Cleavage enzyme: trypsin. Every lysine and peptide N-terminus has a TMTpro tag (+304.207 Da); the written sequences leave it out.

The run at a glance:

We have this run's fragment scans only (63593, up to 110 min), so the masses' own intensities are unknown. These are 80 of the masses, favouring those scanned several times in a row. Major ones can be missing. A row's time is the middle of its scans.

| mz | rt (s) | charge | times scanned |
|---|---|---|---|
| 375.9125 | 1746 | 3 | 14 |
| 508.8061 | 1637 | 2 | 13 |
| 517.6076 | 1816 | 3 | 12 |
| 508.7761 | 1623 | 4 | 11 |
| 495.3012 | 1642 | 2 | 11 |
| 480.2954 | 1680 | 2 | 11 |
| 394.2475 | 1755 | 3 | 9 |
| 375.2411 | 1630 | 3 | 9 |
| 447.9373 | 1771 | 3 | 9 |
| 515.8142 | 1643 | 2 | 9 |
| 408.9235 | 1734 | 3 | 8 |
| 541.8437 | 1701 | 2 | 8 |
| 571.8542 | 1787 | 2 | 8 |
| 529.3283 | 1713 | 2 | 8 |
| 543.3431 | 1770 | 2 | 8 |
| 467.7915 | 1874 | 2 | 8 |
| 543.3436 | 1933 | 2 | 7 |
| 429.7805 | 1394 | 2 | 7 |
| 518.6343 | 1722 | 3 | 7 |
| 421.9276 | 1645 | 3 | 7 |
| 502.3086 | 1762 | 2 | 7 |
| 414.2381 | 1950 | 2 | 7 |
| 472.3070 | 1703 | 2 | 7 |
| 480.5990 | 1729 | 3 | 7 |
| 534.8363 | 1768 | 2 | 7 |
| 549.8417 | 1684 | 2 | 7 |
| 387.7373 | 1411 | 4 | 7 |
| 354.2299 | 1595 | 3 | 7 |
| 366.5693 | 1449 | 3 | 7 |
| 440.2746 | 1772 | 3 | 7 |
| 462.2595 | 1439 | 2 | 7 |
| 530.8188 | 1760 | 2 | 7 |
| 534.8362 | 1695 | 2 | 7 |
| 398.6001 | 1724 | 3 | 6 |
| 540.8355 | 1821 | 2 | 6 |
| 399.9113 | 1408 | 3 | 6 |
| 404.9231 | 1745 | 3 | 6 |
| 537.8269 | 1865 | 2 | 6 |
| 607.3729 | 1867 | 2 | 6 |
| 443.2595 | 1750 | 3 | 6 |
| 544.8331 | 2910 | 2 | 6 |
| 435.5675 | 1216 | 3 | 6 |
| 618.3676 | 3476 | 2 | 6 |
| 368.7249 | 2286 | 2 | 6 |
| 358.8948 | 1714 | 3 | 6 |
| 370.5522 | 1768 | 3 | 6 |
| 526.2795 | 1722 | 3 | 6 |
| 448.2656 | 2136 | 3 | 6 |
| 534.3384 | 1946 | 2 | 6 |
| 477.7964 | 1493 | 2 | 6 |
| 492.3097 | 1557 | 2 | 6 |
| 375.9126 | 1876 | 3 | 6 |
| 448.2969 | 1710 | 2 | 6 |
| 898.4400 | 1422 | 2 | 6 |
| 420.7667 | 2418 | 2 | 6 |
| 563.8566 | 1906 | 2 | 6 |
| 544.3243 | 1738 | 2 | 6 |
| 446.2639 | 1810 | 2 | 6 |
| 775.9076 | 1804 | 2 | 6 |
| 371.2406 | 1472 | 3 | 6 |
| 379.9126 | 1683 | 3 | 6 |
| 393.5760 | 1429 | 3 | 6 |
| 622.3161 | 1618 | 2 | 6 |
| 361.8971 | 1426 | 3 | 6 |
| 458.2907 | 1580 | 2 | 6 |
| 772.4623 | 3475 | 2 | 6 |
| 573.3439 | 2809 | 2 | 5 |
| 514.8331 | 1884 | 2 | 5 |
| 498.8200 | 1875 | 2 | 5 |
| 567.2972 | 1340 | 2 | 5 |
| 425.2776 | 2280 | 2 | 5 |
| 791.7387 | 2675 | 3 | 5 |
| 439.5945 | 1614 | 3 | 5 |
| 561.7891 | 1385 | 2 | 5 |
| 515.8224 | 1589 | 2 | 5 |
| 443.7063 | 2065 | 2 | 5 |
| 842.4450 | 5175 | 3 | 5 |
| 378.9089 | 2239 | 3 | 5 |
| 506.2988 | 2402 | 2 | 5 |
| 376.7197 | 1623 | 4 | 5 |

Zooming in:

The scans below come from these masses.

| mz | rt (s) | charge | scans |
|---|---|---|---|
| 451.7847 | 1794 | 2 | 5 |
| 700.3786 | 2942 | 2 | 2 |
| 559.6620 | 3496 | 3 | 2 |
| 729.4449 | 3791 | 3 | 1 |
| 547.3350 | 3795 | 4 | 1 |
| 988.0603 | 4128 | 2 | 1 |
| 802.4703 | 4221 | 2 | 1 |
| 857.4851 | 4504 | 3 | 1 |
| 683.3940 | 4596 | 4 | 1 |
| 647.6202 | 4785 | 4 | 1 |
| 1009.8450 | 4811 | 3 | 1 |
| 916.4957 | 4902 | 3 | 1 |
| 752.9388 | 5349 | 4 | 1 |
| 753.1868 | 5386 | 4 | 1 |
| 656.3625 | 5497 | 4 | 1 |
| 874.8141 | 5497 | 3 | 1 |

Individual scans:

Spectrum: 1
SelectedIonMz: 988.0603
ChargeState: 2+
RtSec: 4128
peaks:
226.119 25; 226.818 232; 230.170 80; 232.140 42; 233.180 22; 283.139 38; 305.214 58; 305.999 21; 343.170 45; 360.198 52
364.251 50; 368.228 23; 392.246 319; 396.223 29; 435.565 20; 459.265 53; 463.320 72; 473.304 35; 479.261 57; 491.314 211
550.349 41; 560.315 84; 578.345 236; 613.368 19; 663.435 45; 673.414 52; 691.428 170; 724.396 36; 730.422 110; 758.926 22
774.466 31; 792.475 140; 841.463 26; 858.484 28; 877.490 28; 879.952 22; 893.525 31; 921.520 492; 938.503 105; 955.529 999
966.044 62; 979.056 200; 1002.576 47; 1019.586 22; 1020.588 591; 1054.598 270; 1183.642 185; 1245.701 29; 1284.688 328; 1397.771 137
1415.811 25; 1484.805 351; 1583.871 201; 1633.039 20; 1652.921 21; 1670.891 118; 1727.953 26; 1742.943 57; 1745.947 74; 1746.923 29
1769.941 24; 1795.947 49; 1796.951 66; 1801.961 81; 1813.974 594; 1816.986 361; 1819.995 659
Peak labels: y2 +GR at 232.14, y3 +Q at 360.20, y4 +V at 459.27, y5 +T at 560.32, y7 +GL at 730.42, y8 +Q at 858.48, y9 +P at 955.53, y10 +V at 1054.60, y11 +E at 1183.64, y12 +T at 1284.69, y13 +L at 1397.77, y14 +S at 1484.81, y15 +V at 1583.87, b1 +S at 392.25, b2 +V at 491.31, b3 +S at 578.35, b4 +L at 691.43, b5 +T at 792.48, b6 +E at 921.52, b7 +V at 1020.59, b9 +PQ at 1245.70, b11 +GL at 1415.81, y3-NH3 at 343.17, y9-NH3 at 938.50, b2-H2O at 473.30, b4-H2O at 673.41, b5-H2O at 774.47, b7-H2O at 1002.58, a1 at 364.25, a2 at 463.32, a3 at 550.35, a4 at 663.44, a6 at 893.53, p-H2O^2+ at 979.06, int PQ at 226.12, int PQG at 283.14, int PQGL at 396.22, intact tag at 305.21
Best match: SVSLTEVPQGLTVQGR - 0.99

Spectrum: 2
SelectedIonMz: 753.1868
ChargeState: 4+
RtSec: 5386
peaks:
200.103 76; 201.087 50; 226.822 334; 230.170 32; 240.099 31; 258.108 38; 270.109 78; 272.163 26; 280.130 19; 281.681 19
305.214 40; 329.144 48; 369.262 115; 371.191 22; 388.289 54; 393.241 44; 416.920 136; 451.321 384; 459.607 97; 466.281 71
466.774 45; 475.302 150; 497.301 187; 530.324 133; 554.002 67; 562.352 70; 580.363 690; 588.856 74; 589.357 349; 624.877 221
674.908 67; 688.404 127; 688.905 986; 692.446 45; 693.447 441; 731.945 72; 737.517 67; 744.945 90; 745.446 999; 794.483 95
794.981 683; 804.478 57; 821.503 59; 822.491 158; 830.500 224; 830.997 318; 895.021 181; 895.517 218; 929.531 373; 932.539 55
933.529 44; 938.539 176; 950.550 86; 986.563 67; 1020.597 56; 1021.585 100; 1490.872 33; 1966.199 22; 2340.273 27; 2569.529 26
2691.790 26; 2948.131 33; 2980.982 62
Peak labels: y1 +K at 451.32, y2 +E at 580.36, y3 +L at 693.45, y4 +Q[Deamidated] at 822.49, y5 +Q at 950.55, y6 +A at 1021.59, b1 +K at 737.52, b1^2+ at 369.26, b3^2+ +PD at 475.30, b5^2+ +LD at 589.36, b6^2+ +A at 624.88, b7^2+ +Q at 688.91, b8^2+ +L at 745.45, b9^2+ +V at 794.98, b10^2+ +A at 830.50, b11^2+ +E at 895.02, b12^2+ +S at 938.54, y2-H2O at 562.35, y2-H2O^2+ at 281.68, y4-H2O at 804.48, y5-H2O at 932.54, y5-NH3 at 933.53, y5-H2O^2+ at 466.77, b12-H2O^2+ at 929.53, b13-NH3^2+ at 986.56, int AQ at 200.10, int AE at 201.09, int QQ[Deamidated] at 258.11, int SIA at 272.16, int AQQ[Deamidated] at 329.14, int QQ[Deamidated]L at 371.19, intact tag at 305.21, b10^2+ isotope at 831.00, b11^2+ isotope at 895.52
Best match: KPDLDAQLVAESIAQQ[Deamidated]LEK - 0.80; else KPDLDAQLVAESIAQ[Deamidated]QLEK - 0.20
The fragments leave the site open.

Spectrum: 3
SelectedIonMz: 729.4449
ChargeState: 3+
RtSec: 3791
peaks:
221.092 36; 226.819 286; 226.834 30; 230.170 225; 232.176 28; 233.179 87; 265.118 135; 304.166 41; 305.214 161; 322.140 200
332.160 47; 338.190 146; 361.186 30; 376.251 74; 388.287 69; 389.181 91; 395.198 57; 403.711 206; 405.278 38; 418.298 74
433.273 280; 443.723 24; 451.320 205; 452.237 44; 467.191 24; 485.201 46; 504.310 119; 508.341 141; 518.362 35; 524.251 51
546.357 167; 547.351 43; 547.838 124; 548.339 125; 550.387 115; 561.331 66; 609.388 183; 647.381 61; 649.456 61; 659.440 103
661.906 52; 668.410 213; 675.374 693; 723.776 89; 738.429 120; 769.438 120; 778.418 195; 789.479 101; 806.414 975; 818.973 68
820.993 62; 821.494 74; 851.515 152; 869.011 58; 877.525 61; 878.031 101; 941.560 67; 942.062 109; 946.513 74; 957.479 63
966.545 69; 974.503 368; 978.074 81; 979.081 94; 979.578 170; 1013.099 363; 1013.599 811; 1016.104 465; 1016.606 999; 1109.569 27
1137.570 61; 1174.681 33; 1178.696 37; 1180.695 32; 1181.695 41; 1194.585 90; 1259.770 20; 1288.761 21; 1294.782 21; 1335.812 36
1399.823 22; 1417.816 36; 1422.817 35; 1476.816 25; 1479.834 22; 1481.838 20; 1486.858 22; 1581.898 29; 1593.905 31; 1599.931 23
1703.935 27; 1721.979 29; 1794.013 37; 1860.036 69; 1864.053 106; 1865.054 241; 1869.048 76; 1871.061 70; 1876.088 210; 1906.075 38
Peak labels: y1 +K at 451.32, y2 +G at 508.34, y3 +T at 609.39, y4 +E at 738.43, y5 +L at 851.52, y6 +D at 966.55, y9^2+ +IEK at 820.99, y10^2+ +I at 877.53, b1 +Q at 433.27, b2 +I at 546.36, b3 +I at 659.44, b6 +EKD at 1335.81, b6^2+ at 668.41, b8^2+ +LE at 789.48, y10-NH3^2+ at 869.01, a1 at 405.28, a2 at 518.36, p-NH3^3+ at 723.78, intact tag at 305.21, y9^2+ isotope at 821.49, y10^2+ isotope at 878.03
Best match: QIIEKDLETGK - 0.99

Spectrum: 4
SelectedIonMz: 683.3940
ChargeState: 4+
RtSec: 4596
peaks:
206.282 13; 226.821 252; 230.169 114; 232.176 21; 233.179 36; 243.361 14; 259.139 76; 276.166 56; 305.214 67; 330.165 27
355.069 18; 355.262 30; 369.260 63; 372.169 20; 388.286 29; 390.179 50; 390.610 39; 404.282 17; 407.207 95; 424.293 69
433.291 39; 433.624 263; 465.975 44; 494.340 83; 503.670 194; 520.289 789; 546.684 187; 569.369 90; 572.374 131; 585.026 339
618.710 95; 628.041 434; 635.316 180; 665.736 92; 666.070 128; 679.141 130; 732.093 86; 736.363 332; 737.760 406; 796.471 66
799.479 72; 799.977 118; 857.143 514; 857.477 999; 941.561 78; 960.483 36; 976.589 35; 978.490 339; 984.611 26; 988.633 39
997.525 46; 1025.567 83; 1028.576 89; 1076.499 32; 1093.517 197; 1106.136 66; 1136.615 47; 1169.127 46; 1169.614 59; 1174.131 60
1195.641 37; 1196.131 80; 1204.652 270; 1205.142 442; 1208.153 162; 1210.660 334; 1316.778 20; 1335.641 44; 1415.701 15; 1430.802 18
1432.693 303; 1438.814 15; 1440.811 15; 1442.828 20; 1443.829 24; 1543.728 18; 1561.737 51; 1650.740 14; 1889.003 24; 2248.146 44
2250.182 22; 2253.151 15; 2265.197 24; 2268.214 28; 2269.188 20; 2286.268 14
Peak labels: y2 +TR at 276.17, y3 +M at 407.21, y4 +I at 520.29, y5 +D at 635.32, y6 +T at 736.36, y8 +EL at 978.49, y9 +D at 1093.52, y11 +LE at 1335.64, y12 +P at 1432.69, y13 +E at 1561.74, y14^2+ +K at 997.53, b1^2+ +K at 369.26, b2^3+ +K at 390.61, b3^3+ +E at 433.62, b4^3+ +P at 465.98, b5^3+ +L at 503.67, b6^3+ +E at 546.68, b7^3+ +D at 585.03, b8^2+ +E at 941.56, b8^3+ at 628.04, b9^3+ +L at 665.74, b11^2+ +TD at 1106.14, b11^3+ at 737.76, y2-NH3 at 259.14, y3-NH3 at 390.18, y8-H2O at 960.48, y9-NH3 at 1076.50, y13-H2O at 1543.73, p-NH3^4+ at 679.14, int LTD at 330.17, intact tag at 305.21, b9^3+ isotope at 666.07
Best match: KKEPLEDELTDIMTR - 0.65; else KKEPLEDELTDLMTR - 0.35
These differ only by I and L, which have the same mass.

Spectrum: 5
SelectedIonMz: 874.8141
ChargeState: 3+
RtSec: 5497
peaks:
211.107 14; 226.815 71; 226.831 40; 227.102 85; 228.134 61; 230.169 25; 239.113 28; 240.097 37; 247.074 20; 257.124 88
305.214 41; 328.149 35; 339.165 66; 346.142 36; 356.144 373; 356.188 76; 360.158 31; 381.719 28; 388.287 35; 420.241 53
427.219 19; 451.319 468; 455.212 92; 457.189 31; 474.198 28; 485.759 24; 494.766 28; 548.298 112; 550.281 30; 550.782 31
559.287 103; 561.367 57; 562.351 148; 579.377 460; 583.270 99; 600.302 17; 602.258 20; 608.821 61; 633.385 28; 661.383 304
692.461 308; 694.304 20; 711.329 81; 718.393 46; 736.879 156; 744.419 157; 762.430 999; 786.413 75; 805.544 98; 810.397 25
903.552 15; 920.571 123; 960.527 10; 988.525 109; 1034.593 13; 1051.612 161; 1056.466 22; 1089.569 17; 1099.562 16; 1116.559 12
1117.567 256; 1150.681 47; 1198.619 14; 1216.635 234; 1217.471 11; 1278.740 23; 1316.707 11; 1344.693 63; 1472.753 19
Peak labels: y1 +K at 451.32, y2 +Q at 579.38, y3 +L at 692.46, y4 +L at 805.54, y5 +D at 920.57, y6 +M at 1051.61, y7 +V at 1150.68, y8 +Q at 1278.74, b1 +D at 420.24, b3 +GA at 548.30, b4 +L at 661.38, b5 +T at 762.43, b7 +PE at 988.53, b8 +E at 1117.57, b9 +V at 1216.64, b10 +Q at 1344.69, b11 +Q at 1472.75, y2-H2O at 561.37, y2-NH3 at 562.35, y5-NH3 at 903.55, y6-NH3 at 1034.59, b5-H2O at 744.42, b8-H2O at 1099.56, b9-H2O at 1198.62, a4 at 633.39, a7 at 960.53, a8 at 1089.57, a10 at 1316.71, int PE at 227.10, int VQ at 228.13, int MD at 247.07, int QQ at 257.12, int TPE at 328.15, int VMD at 346.14, int PEE at 356.14, int MDL at 360.16, int PEEV at 455.21, int TPEE at 457.19, int QVMD at 474.20, int PEEVQ at 583.27, int PEEVQQ at 711.33, intact tag at 305.21
Best match: DGALTPEEVQQVMDLLQK - 0.99

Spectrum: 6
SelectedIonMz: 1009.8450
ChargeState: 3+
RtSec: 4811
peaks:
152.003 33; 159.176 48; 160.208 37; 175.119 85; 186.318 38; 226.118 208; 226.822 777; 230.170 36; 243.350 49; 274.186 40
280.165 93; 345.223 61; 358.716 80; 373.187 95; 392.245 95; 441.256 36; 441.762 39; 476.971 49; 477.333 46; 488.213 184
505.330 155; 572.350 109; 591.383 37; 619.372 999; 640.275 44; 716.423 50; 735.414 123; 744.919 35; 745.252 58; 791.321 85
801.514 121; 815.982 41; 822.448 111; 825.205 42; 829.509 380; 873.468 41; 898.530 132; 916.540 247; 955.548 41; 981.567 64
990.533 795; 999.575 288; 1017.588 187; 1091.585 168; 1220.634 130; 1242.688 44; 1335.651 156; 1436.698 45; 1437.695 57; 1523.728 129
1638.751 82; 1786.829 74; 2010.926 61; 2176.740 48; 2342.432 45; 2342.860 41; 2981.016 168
Peak labels: y1 +R at 175.12, y2 +V at 274.19, y3 +A at 345.22, y5 +NL at 572.35, y6 +Y at 735.41, y7 +S at 822.45, y9 +PA at 990.53, y10 +T at 1091.59, y11 +E at 1220.63, y12 +D at 1335.65, y13 +T at 1436.70, y14 +S at 1523.73, y15 +D at 1638.75, y18 +PQF at 2010.93, b1 +S at 392.25, b2 +L at 505.33, b3 +N at 619.37, b4 +P at 716.42, b5 +L at 829.51, b6 +S at 916.54, b7 +T at 1017.59, b9 +PQ at 1242.69, b6-H2O at 898.53, b7-H2O at 999.58, a2 at 477.33, a3 at 591.38, a5 at 801.51, int PQ at 226.12, int PQF at 373.19, int PQFD at 488.21, y13 isotope at 1437.70
Best match: SLNPLSTPQFDSTDETPASYNLAVR - 0.99

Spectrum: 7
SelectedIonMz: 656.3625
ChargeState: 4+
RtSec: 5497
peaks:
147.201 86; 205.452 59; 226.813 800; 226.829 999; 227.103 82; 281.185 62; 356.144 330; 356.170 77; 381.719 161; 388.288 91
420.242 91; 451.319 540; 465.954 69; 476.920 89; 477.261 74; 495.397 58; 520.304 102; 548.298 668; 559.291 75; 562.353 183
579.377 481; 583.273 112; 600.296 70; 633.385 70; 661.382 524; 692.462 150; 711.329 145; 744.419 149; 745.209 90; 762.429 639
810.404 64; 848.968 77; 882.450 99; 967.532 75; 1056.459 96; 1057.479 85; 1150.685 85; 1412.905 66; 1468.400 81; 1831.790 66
Same neutral mass as scan 5, at another charge and at about the same time. The peaks in common include that scan's b1, b3, b4, b5, y1, y2, y3 and y7.
Peak labels: y1 +K at 451.32, y2 +Q at 579.38, y3 +L at 692.46, y7 at 1150.69, b1 +D at 420.24, b2 +G at 477.26, b3 +A at 548.30, b4 +L at 661.38, b5 +T at 762.43, y2-NH3 at 562.35, b5-H2O at 744.42, a3 at 520.30, a4 at 633.39, int PE at 227.10, int PEE at 356.14, int PEEVQ at 583.27, int PEEVQQ at 711.33
Best match: DGALTPEEVQQVMDLLQK - 0.99

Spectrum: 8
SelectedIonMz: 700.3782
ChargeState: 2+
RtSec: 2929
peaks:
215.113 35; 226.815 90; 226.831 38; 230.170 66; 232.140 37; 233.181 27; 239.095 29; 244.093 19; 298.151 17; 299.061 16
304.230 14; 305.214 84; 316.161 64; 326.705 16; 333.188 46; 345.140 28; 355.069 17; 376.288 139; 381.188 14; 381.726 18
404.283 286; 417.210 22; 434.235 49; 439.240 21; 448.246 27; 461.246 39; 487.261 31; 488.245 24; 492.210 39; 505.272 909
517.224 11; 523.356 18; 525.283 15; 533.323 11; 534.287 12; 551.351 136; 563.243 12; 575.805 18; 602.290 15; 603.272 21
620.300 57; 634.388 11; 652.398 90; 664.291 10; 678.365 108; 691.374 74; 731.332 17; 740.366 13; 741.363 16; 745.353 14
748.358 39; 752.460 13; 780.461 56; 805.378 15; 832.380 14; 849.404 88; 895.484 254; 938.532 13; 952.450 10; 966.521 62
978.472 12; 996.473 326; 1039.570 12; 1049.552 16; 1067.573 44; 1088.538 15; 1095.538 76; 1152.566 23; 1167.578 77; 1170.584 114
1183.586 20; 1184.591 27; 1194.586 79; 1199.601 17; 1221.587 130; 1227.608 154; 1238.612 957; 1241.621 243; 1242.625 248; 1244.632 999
Peak labels: y2 +GR at 232.14, y3 +T at 333.19, y4 +T at 434.24, y5 +A at 505.27, y6 +D at 620.30, y7 +Q at 748.36, y8 +T at 849.40, y9 +F at 996.47, b1 +V at 404.28, b2 +F at 551.35, b3 +T at 652.40, b4 +Q at 780.46, b5 +D at 895.48, b6 +A at 966.52, b7 +T at 1067.57, y2-NH3 at 215.11, y3-NH3 at 316.16, y4-NH3 at 417.21, y5-H2O at 487.26, y5-NH3 at 488.25, y6-H2O at 602.29, y6-NH3 at 603.27, y7-NH3 at 731.33, y8-NH3 at 832.38, y9-H2O at 978.47, b3-H2O at 634.39, b7-H2O at 1049.55, a1 at 376.29, a2 at 523.36, a4 at 752.46, a6 at 938.53, a7 at 1039.57, p-H2O^2+ at 691.37, int QD at 244.09, int TQD at 345.14, int FTQD at 492.21, intact tag at 305.21
Best match: VFTQDATTGR - 0.99

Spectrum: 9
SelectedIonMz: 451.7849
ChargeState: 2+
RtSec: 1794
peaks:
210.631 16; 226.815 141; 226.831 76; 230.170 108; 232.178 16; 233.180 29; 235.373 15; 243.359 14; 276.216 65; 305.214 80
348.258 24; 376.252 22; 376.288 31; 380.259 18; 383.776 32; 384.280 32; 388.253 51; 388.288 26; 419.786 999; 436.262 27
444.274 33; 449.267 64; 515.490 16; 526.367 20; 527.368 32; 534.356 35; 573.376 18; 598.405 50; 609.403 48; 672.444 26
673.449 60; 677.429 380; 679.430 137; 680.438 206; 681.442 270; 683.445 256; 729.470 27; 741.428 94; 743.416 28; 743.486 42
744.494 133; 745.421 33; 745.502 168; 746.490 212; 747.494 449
Peak labels: none
Best match: not identified

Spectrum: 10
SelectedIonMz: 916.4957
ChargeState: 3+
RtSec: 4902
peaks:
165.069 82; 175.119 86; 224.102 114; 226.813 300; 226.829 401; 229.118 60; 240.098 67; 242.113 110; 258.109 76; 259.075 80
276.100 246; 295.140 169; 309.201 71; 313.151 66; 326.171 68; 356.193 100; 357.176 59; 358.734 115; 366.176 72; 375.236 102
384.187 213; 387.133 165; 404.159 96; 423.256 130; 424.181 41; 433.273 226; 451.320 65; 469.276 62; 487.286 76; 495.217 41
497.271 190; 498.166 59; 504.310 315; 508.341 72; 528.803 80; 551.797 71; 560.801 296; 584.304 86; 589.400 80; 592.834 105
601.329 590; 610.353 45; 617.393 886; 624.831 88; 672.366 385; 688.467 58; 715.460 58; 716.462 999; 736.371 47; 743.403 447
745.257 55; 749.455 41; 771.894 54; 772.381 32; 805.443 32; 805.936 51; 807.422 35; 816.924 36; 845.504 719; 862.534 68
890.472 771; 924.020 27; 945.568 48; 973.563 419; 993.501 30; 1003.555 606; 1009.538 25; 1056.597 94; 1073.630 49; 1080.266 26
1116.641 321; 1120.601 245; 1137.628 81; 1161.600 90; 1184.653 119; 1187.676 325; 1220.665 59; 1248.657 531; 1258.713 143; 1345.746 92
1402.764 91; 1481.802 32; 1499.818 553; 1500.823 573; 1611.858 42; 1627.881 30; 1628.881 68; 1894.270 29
Peak labels: y1 +R at 175.12, y3 +VT at 375.24, y5 +PE at 601.33, y6 +A at 672.37, y7 +A at 743.40, y8 +F at 890.47, y9 +I at 1003.56, y10 +L at 1116.64, y11 +A at 1187.68, y12 +A at 1258.71, y13 +S at 1345.75, y14 +G at 1402.76, y15 +P at 1499.82, y16 +Q at 1627.88, b1 +Q at 433.27, b2 +A at 504.31, b3 +L at 617.39, b4 +V at 716.46, b5 +E at 845.50, b6 +Q at 973.56, b7 +M[Oxidation] at 1120.60, b8 +Q at 1248.66, y5-NH3 at 584.30, y15-H2O at 1481.80, y16-H2O^2+ at 805.44, y16-NH3^2+ at 805.94, b2-NH3 at 487.29, b7-CH4SO at 1056.60, b8-CH4SO at 1184.65, a3 at 589.40, a4 at 688.47, a6 at 945.57, a8 at 1220.67, int PGS-H2O at 224.10, int VE at 229.12, int EQ-H2O at 240.10, int PGS at 242.11, int EQ at 258.11, int QM[Oxidation] at 276.10, int PGSA at 313.15, int PEV at 326.17, int VEQ at 357.18, int PGSAA at 384.19, int QM[Oxidation]Q at 404.16, int PGSAAL at 497.27, y15 isotope at 1500.82
Best match: QALVEQM[Oxidation]QPGSAALIFAAPEVTR - 0.99

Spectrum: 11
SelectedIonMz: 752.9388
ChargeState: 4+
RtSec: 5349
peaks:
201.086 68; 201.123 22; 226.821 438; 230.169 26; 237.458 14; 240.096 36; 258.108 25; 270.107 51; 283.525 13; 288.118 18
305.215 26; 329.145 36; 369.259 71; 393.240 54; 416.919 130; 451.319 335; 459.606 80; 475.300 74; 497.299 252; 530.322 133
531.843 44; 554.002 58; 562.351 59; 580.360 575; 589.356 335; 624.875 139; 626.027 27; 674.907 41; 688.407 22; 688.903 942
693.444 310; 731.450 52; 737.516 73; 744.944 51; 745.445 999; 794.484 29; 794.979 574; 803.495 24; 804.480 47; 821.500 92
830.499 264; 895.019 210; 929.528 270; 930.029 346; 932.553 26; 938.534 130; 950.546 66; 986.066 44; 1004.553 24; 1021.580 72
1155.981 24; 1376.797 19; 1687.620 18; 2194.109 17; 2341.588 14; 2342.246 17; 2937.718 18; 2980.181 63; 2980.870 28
Peak labels: y1 +K at 451.32, y2 +E at 580.36, y3 +L at 693.44, y4 +Q at 821.50, b1 +K at 737.52, b1^2+ at 369.26, b3^2+ +PD at 475.30, b4^2+ +L at 531.84, b5^2+ +D at 589.36, b6^2+ +A at 624.88, b7 +Q at 1376.80, b7^2+ at 688.90, b8^2+ +L at 745.45, b9^2+ +V at 794.98, b10^2+ +A at 830.50, b11^2+ +E at 895.02, b12^2+ +S at 938.53, y2-H2O at 562.35, y4-H2O at 803.50, y4-NH3 at 804.48, b12-H2O^2+ at 929.53, b12-NH3^2+ at 930.03, b13-H2O^2+ at 986.07, b14-H2O^2+ at 1021.58, int AE at 201.09, int SI at 201.12, int AES-H2O at 270.11, int AES at 288.12, intact tag at 305.22
Best match: KPDLDAQLVAESIAQQLEK - 0.99

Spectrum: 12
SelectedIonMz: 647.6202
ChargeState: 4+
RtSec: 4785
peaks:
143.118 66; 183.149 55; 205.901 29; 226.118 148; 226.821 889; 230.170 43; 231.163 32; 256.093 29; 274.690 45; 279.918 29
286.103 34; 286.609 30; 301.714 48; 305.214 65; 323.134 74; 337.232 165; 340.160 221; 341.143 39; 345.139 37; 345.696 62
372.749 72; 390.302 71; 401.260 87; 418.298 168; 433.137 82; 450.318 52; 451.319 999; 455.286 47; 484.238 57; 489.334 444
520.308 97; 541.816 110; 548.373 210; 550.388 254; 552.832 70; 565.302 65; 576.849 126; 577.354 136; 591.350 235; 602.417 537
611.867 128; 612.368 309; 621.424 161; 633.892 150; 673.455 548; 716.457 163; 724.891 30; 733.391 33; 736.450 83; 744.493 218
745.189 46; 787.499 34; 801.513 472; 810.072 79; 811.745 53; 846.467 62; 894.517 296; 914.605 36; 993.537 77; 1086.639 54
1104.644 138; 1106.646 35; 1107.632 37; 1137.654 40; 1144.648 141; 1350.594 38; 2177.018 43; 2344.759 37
Peak labels: y1 +K at 451.32, y2 +V at 550.39, y3 +A at 621.42, y4 +D at 736.45, y6 +GT at 894.52, y8^2+ +PI at 552.83, b1 +I at 418.30, b2 +A at 489.33, b3 +I at 602.42, b4 +A at 673.46, b5 +A at 744.49, b6 +G at 801.51, b7 +I at 914.61, b9 +DD at 1144.65, y8-H2O at 1086.64, a1 at 390.30, int PQ at 226.12, int PQN at 340.16, int DPQ at 341.14, int GTDA at 345.14, int PIGTD at 484.24, intact tag at 305.21
Best match: IAIAAGIDDPQNPIGTDAVK - 0.99

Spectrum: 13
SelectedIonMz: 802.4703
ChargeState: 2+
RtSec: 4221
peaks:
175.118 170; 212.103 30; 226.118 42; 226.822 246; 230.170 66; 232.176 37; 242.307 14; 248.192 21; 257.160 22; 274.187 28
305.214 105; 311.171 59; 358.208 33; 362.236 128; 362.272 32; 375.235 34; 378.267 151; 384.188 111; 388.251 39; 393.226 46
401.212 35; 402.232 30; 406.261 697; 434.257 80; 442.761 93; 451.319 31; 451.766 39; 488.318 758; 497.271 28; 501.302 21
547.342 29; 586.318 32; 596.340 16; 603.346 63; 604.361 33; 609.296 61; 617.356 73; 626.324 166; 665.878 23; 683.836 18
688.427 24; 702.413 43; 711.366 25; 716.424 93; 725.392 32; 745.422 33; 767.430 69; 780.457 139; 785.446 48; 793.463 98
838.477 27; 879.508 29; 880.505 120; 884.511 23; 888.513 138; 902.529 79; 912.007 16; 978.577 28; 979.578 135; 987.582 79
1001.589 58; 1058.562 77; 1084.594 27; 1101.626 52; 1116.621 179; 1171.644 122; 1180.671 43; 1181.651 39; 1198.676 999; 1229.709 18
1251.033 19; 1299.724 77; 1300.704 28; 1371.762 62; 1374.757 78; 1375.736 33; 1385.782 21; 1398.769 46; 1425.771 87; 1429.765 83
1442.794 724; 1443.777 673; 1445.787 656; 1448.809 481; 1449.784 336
Peak labels: y1 +R at 175.12, y2 +V at 274.19, y3 +T at 375.24, y4 +L at 488.32, y5 +D at 603.35, y6 +V at 702.41, y8 +SV at 888.51, y9 +V at 987.58, y10 +N at 1101.63, y11 +P at 1198.68, b1 +T at 406.26, b3 +PN at 617.36, b4 +V at 716.42, b6 +SV at 902.53, b7 +V at 1001.59, b8 +D at 1116.62, b9 +L at 1229.71, y2-NH3 at 257.16, y3-NH3 at 358.21, y5-NH3 at 586.32, y10-NH3 at 1084.59, y11-H2O at 1180.67, y11-NH3 at 1181.65, b5-H2O at 785.45, b6-H2O at 884.51, a1 at 378.27, a4 at 688.43, p-H2O^2+ at 793.46, int PN at 212.10, int PNV at 311.17, int PNVSV at 497.27, int PNVSVV at 596.34, intact tag at 305.21
Best match: TPNVSVVDLTVR - 0.99

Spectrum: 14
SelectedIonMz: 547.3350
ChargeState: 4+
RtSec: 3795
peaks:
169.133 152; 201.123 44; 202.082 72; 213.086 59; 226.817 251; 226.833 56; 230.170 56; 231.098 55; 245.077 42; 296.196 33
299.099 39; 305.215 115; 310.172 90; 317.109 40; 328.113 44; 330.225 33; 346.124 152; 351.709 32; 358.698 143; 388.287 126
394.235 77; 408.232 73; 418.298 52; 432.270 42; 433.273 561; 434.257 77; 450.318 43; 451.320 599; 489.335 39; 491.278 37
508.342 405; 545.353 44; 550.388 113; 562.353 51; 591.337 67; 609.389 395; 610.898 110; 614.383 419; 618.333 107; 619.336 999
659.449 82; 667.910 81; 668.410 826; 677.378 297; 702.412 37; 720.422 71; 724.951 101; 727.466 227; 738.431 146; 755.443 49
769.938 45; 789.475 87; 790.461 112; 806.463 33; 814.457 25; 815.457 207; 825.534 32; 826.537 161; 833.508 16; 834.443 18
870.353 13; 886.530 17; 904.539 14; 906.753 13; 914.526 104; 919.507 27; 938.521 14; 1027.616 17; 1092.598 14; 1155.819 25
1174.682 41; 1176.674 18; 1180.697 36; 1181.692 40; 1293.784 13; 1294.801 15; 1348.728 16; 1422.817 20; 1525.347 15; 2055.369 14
The same neutral mass as scan 3, at another charge and at about the same time. The peaks in common include that scan's b1, b6^2+, b8^2+, y1, y2, y3 and y4.
Peak labels: y1 +K at 451.32, y2 +G at 508.34, y3 +T at 609.39, y4 +E at 738.43, b1 +Q at 433.27, b5^2+ at 610.90, b6^2+ +D at 668.41, b7^2+ +L at 724.95, b8^2+ +E at 789.48, y3-H2O^2+ at 296.20, y4-H2O at 720.42, y5-H2O at 833.51, y8-H2O^2+ at 755.44, int EKD at 677.38, int IEKD at 790.46, intact tag at 305.22
Best match: QIIEKDLETGK - 0.99
Probably mixed in: EGQPVVLYK, charge 3, m/z 547.67; its peaks: b2 at 491.28, y2 at 614.38, b3 at 619.34, y3 at 727.47, b5 at 815.46, y4 at 826.54, b6 at 914.53, b7 at 1027.62

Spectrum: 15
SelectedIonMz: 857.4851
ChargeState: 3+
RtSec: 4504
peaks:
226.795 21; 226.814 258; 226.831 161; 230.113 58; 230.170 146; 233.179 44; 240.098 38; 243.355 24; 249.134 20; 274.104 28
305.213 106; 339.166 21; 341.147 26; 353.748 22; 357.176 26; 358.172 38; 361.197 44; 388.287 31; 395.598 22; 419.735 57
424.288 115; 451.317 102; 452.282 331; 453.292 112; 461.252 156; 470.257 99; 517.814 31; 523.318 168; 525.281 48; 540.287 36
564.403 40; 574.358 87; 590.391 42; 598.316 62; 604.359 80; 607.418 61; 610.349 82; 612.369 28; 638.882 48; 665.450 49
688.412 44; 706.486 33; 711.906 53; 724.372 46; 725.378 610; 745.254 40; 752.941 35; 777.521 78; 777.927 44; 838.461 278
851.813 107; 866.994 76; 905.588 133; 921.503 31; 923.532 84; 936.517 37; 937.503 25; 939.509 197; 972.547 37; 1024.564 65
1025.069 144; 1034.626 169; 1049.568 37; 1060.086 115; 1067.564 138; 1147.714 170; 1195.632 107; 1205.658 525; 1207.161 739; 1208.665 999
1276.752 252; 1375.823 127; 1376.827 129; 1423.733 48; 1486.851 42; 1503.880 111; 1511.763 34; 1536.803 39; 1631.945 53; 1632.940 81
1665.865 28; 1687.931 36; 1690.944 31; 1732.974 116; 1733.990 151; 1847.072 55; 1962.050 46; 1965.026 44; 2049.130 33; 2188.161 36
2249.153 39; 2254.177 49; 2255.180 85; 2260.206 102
Peak labels: y2 +KR at 607.42, y3 +V at 706.49, y3^2+ at 353.75, y4 +A at 777.52, y5 +Q at 905.59, y5^2+ at 453.29, y6 +E at 1034.63, y6^2+ at 517.81, y7 +L at 1147.71, y7^2+ at 574.36, y8 +E at 1276.75, y8^2+ at 638.88, y9 +V at 1375.82, y9^2+ at 688.41, y10 +Q at 1503.88, y11 +Q at 1631.95, y12 +T at 1732.97, y12^2+ at 866.99, y13^2+ +I at 923.53, y15^2+ +SD at 1024.56, y16^2+ +A at 1060.09, b1 +F at 452.28, b2 +A at 523.32, b3 +S at 610.35, b4 +D at 725.38, b5 +I at 838.46, b6 +T at 939.51, b7 +Q at 1067.56, b8 +Q at 1195.63, b10 +VE at 1423.73, b11 +L at 1536.80, b12 +E at 1665.87, y2-NH3 at 590.39, y10-NH3 at 1486.85, y14-NH3^2+ at 972.55, b6-H2O at 921.50, b7-H2O at 1049.57, a1 at 424.29, p-NH3^3+ at 851.81, int TQ at 230.11, int ASD at 274.10, int QVE-H2O at 339.17, int QVE at 357.18, int TQQ at 358.17, int QVEL at 470.26, intact tag at 305.21, y15^2+ isotope at 1025.07, y9 isotope at 1376.83, y11 isotope at 1632.94, y12 isotope at 1733.99
Best match: FASDITQQVELEQAVKR - 0.99

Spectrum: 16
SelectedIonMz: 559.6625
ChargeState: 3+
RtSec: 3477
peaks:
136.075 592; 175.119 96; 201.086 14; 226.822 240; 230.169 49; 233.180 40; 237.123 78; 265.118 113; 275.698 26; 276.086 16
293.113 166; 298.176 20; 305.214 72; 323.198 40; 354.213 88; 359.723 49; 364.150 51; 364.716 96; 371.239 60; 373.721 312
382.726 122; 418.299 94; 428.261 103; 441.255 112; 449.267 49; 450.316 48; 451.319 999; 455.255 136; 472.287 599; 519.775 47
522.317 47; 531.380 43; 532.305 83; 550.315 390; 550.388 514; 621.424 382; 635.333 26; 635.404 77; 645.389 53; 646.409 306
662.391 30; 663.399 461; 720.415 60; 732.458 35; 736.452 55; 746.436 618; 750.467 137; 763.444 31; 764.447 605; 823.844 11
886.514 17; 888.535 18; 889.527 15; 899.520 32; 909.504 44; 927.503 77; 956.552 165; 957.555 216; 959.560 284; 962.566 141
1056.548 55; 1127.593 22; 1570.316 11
Peak labels: y1 +K at 451.32, y2 +V at 550.39, y2^2+ at 275.70, y3 +A at 621.42, y4 +E at 750.47, b2 +SG at 449.27, b3 +T at 550.32, b4 +L at 663.40, b5 +T at 764.45, b6 +Y at 927.50, b7 +E at 1056.55, b8 +A at 1127.59, y4-H2O at 732.46, b3-H2O at 532.31, b4-H2O at 645.39, b5-H2O at 746.44, b6-H2O at 909.50, a3 at 522.32, a4 at 635.40, a5 at 736.45, a6 at 899.52, int EA at 201.09, int TY-CO at 237.12, int TY at 265.12, int YE at 293.11, int YEA at 364.15, Imm-Y at 136.08, intact tag at 305.21
Best match: SGTLTYEAVK - 0.99

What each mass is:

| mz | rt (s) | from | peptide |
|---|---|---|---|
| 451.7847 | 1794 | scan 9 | unknown |
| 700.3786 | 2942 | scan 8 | VFTQDATTGR |
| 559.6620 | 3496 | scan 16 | SGTLTYEAVK |
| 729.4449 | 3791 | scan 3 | QIIEKDLETGK |
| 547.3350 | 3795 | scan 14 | QIIEKDLETGK |
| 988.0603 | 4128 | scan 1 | SVSLTEVPQGLTVQGR |
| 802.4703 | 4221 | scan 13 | TPNVSVVDLTVR |
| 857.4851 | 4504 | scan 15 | FASDITQQVELEQAVKR |
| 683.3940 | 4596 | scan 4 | KKEPLEDELTDIMTR (I or L uncertain) |
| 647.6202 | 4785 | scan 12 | IAIAAGIDDPQNPIGTDAVK |
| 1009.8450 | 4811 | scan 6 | SLNPLSTPQFDSTDETPASYNLAVR |
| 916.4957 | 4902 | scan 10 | QALVEQM[Oxidation]QPGSAALIFAAPEVTR |
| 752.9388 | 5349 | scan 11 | KPDLDAQLVAESIAQQLEK |
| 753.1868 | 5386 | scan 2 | KPDLDAQLVAESIAQQ[Deamidated]LEK (site uncertain) |
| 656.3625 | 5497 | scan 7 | DGALTPEEVQQVMDLLQK |
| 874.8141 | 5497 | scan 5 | DGALTPEEVQQVMDLLQK |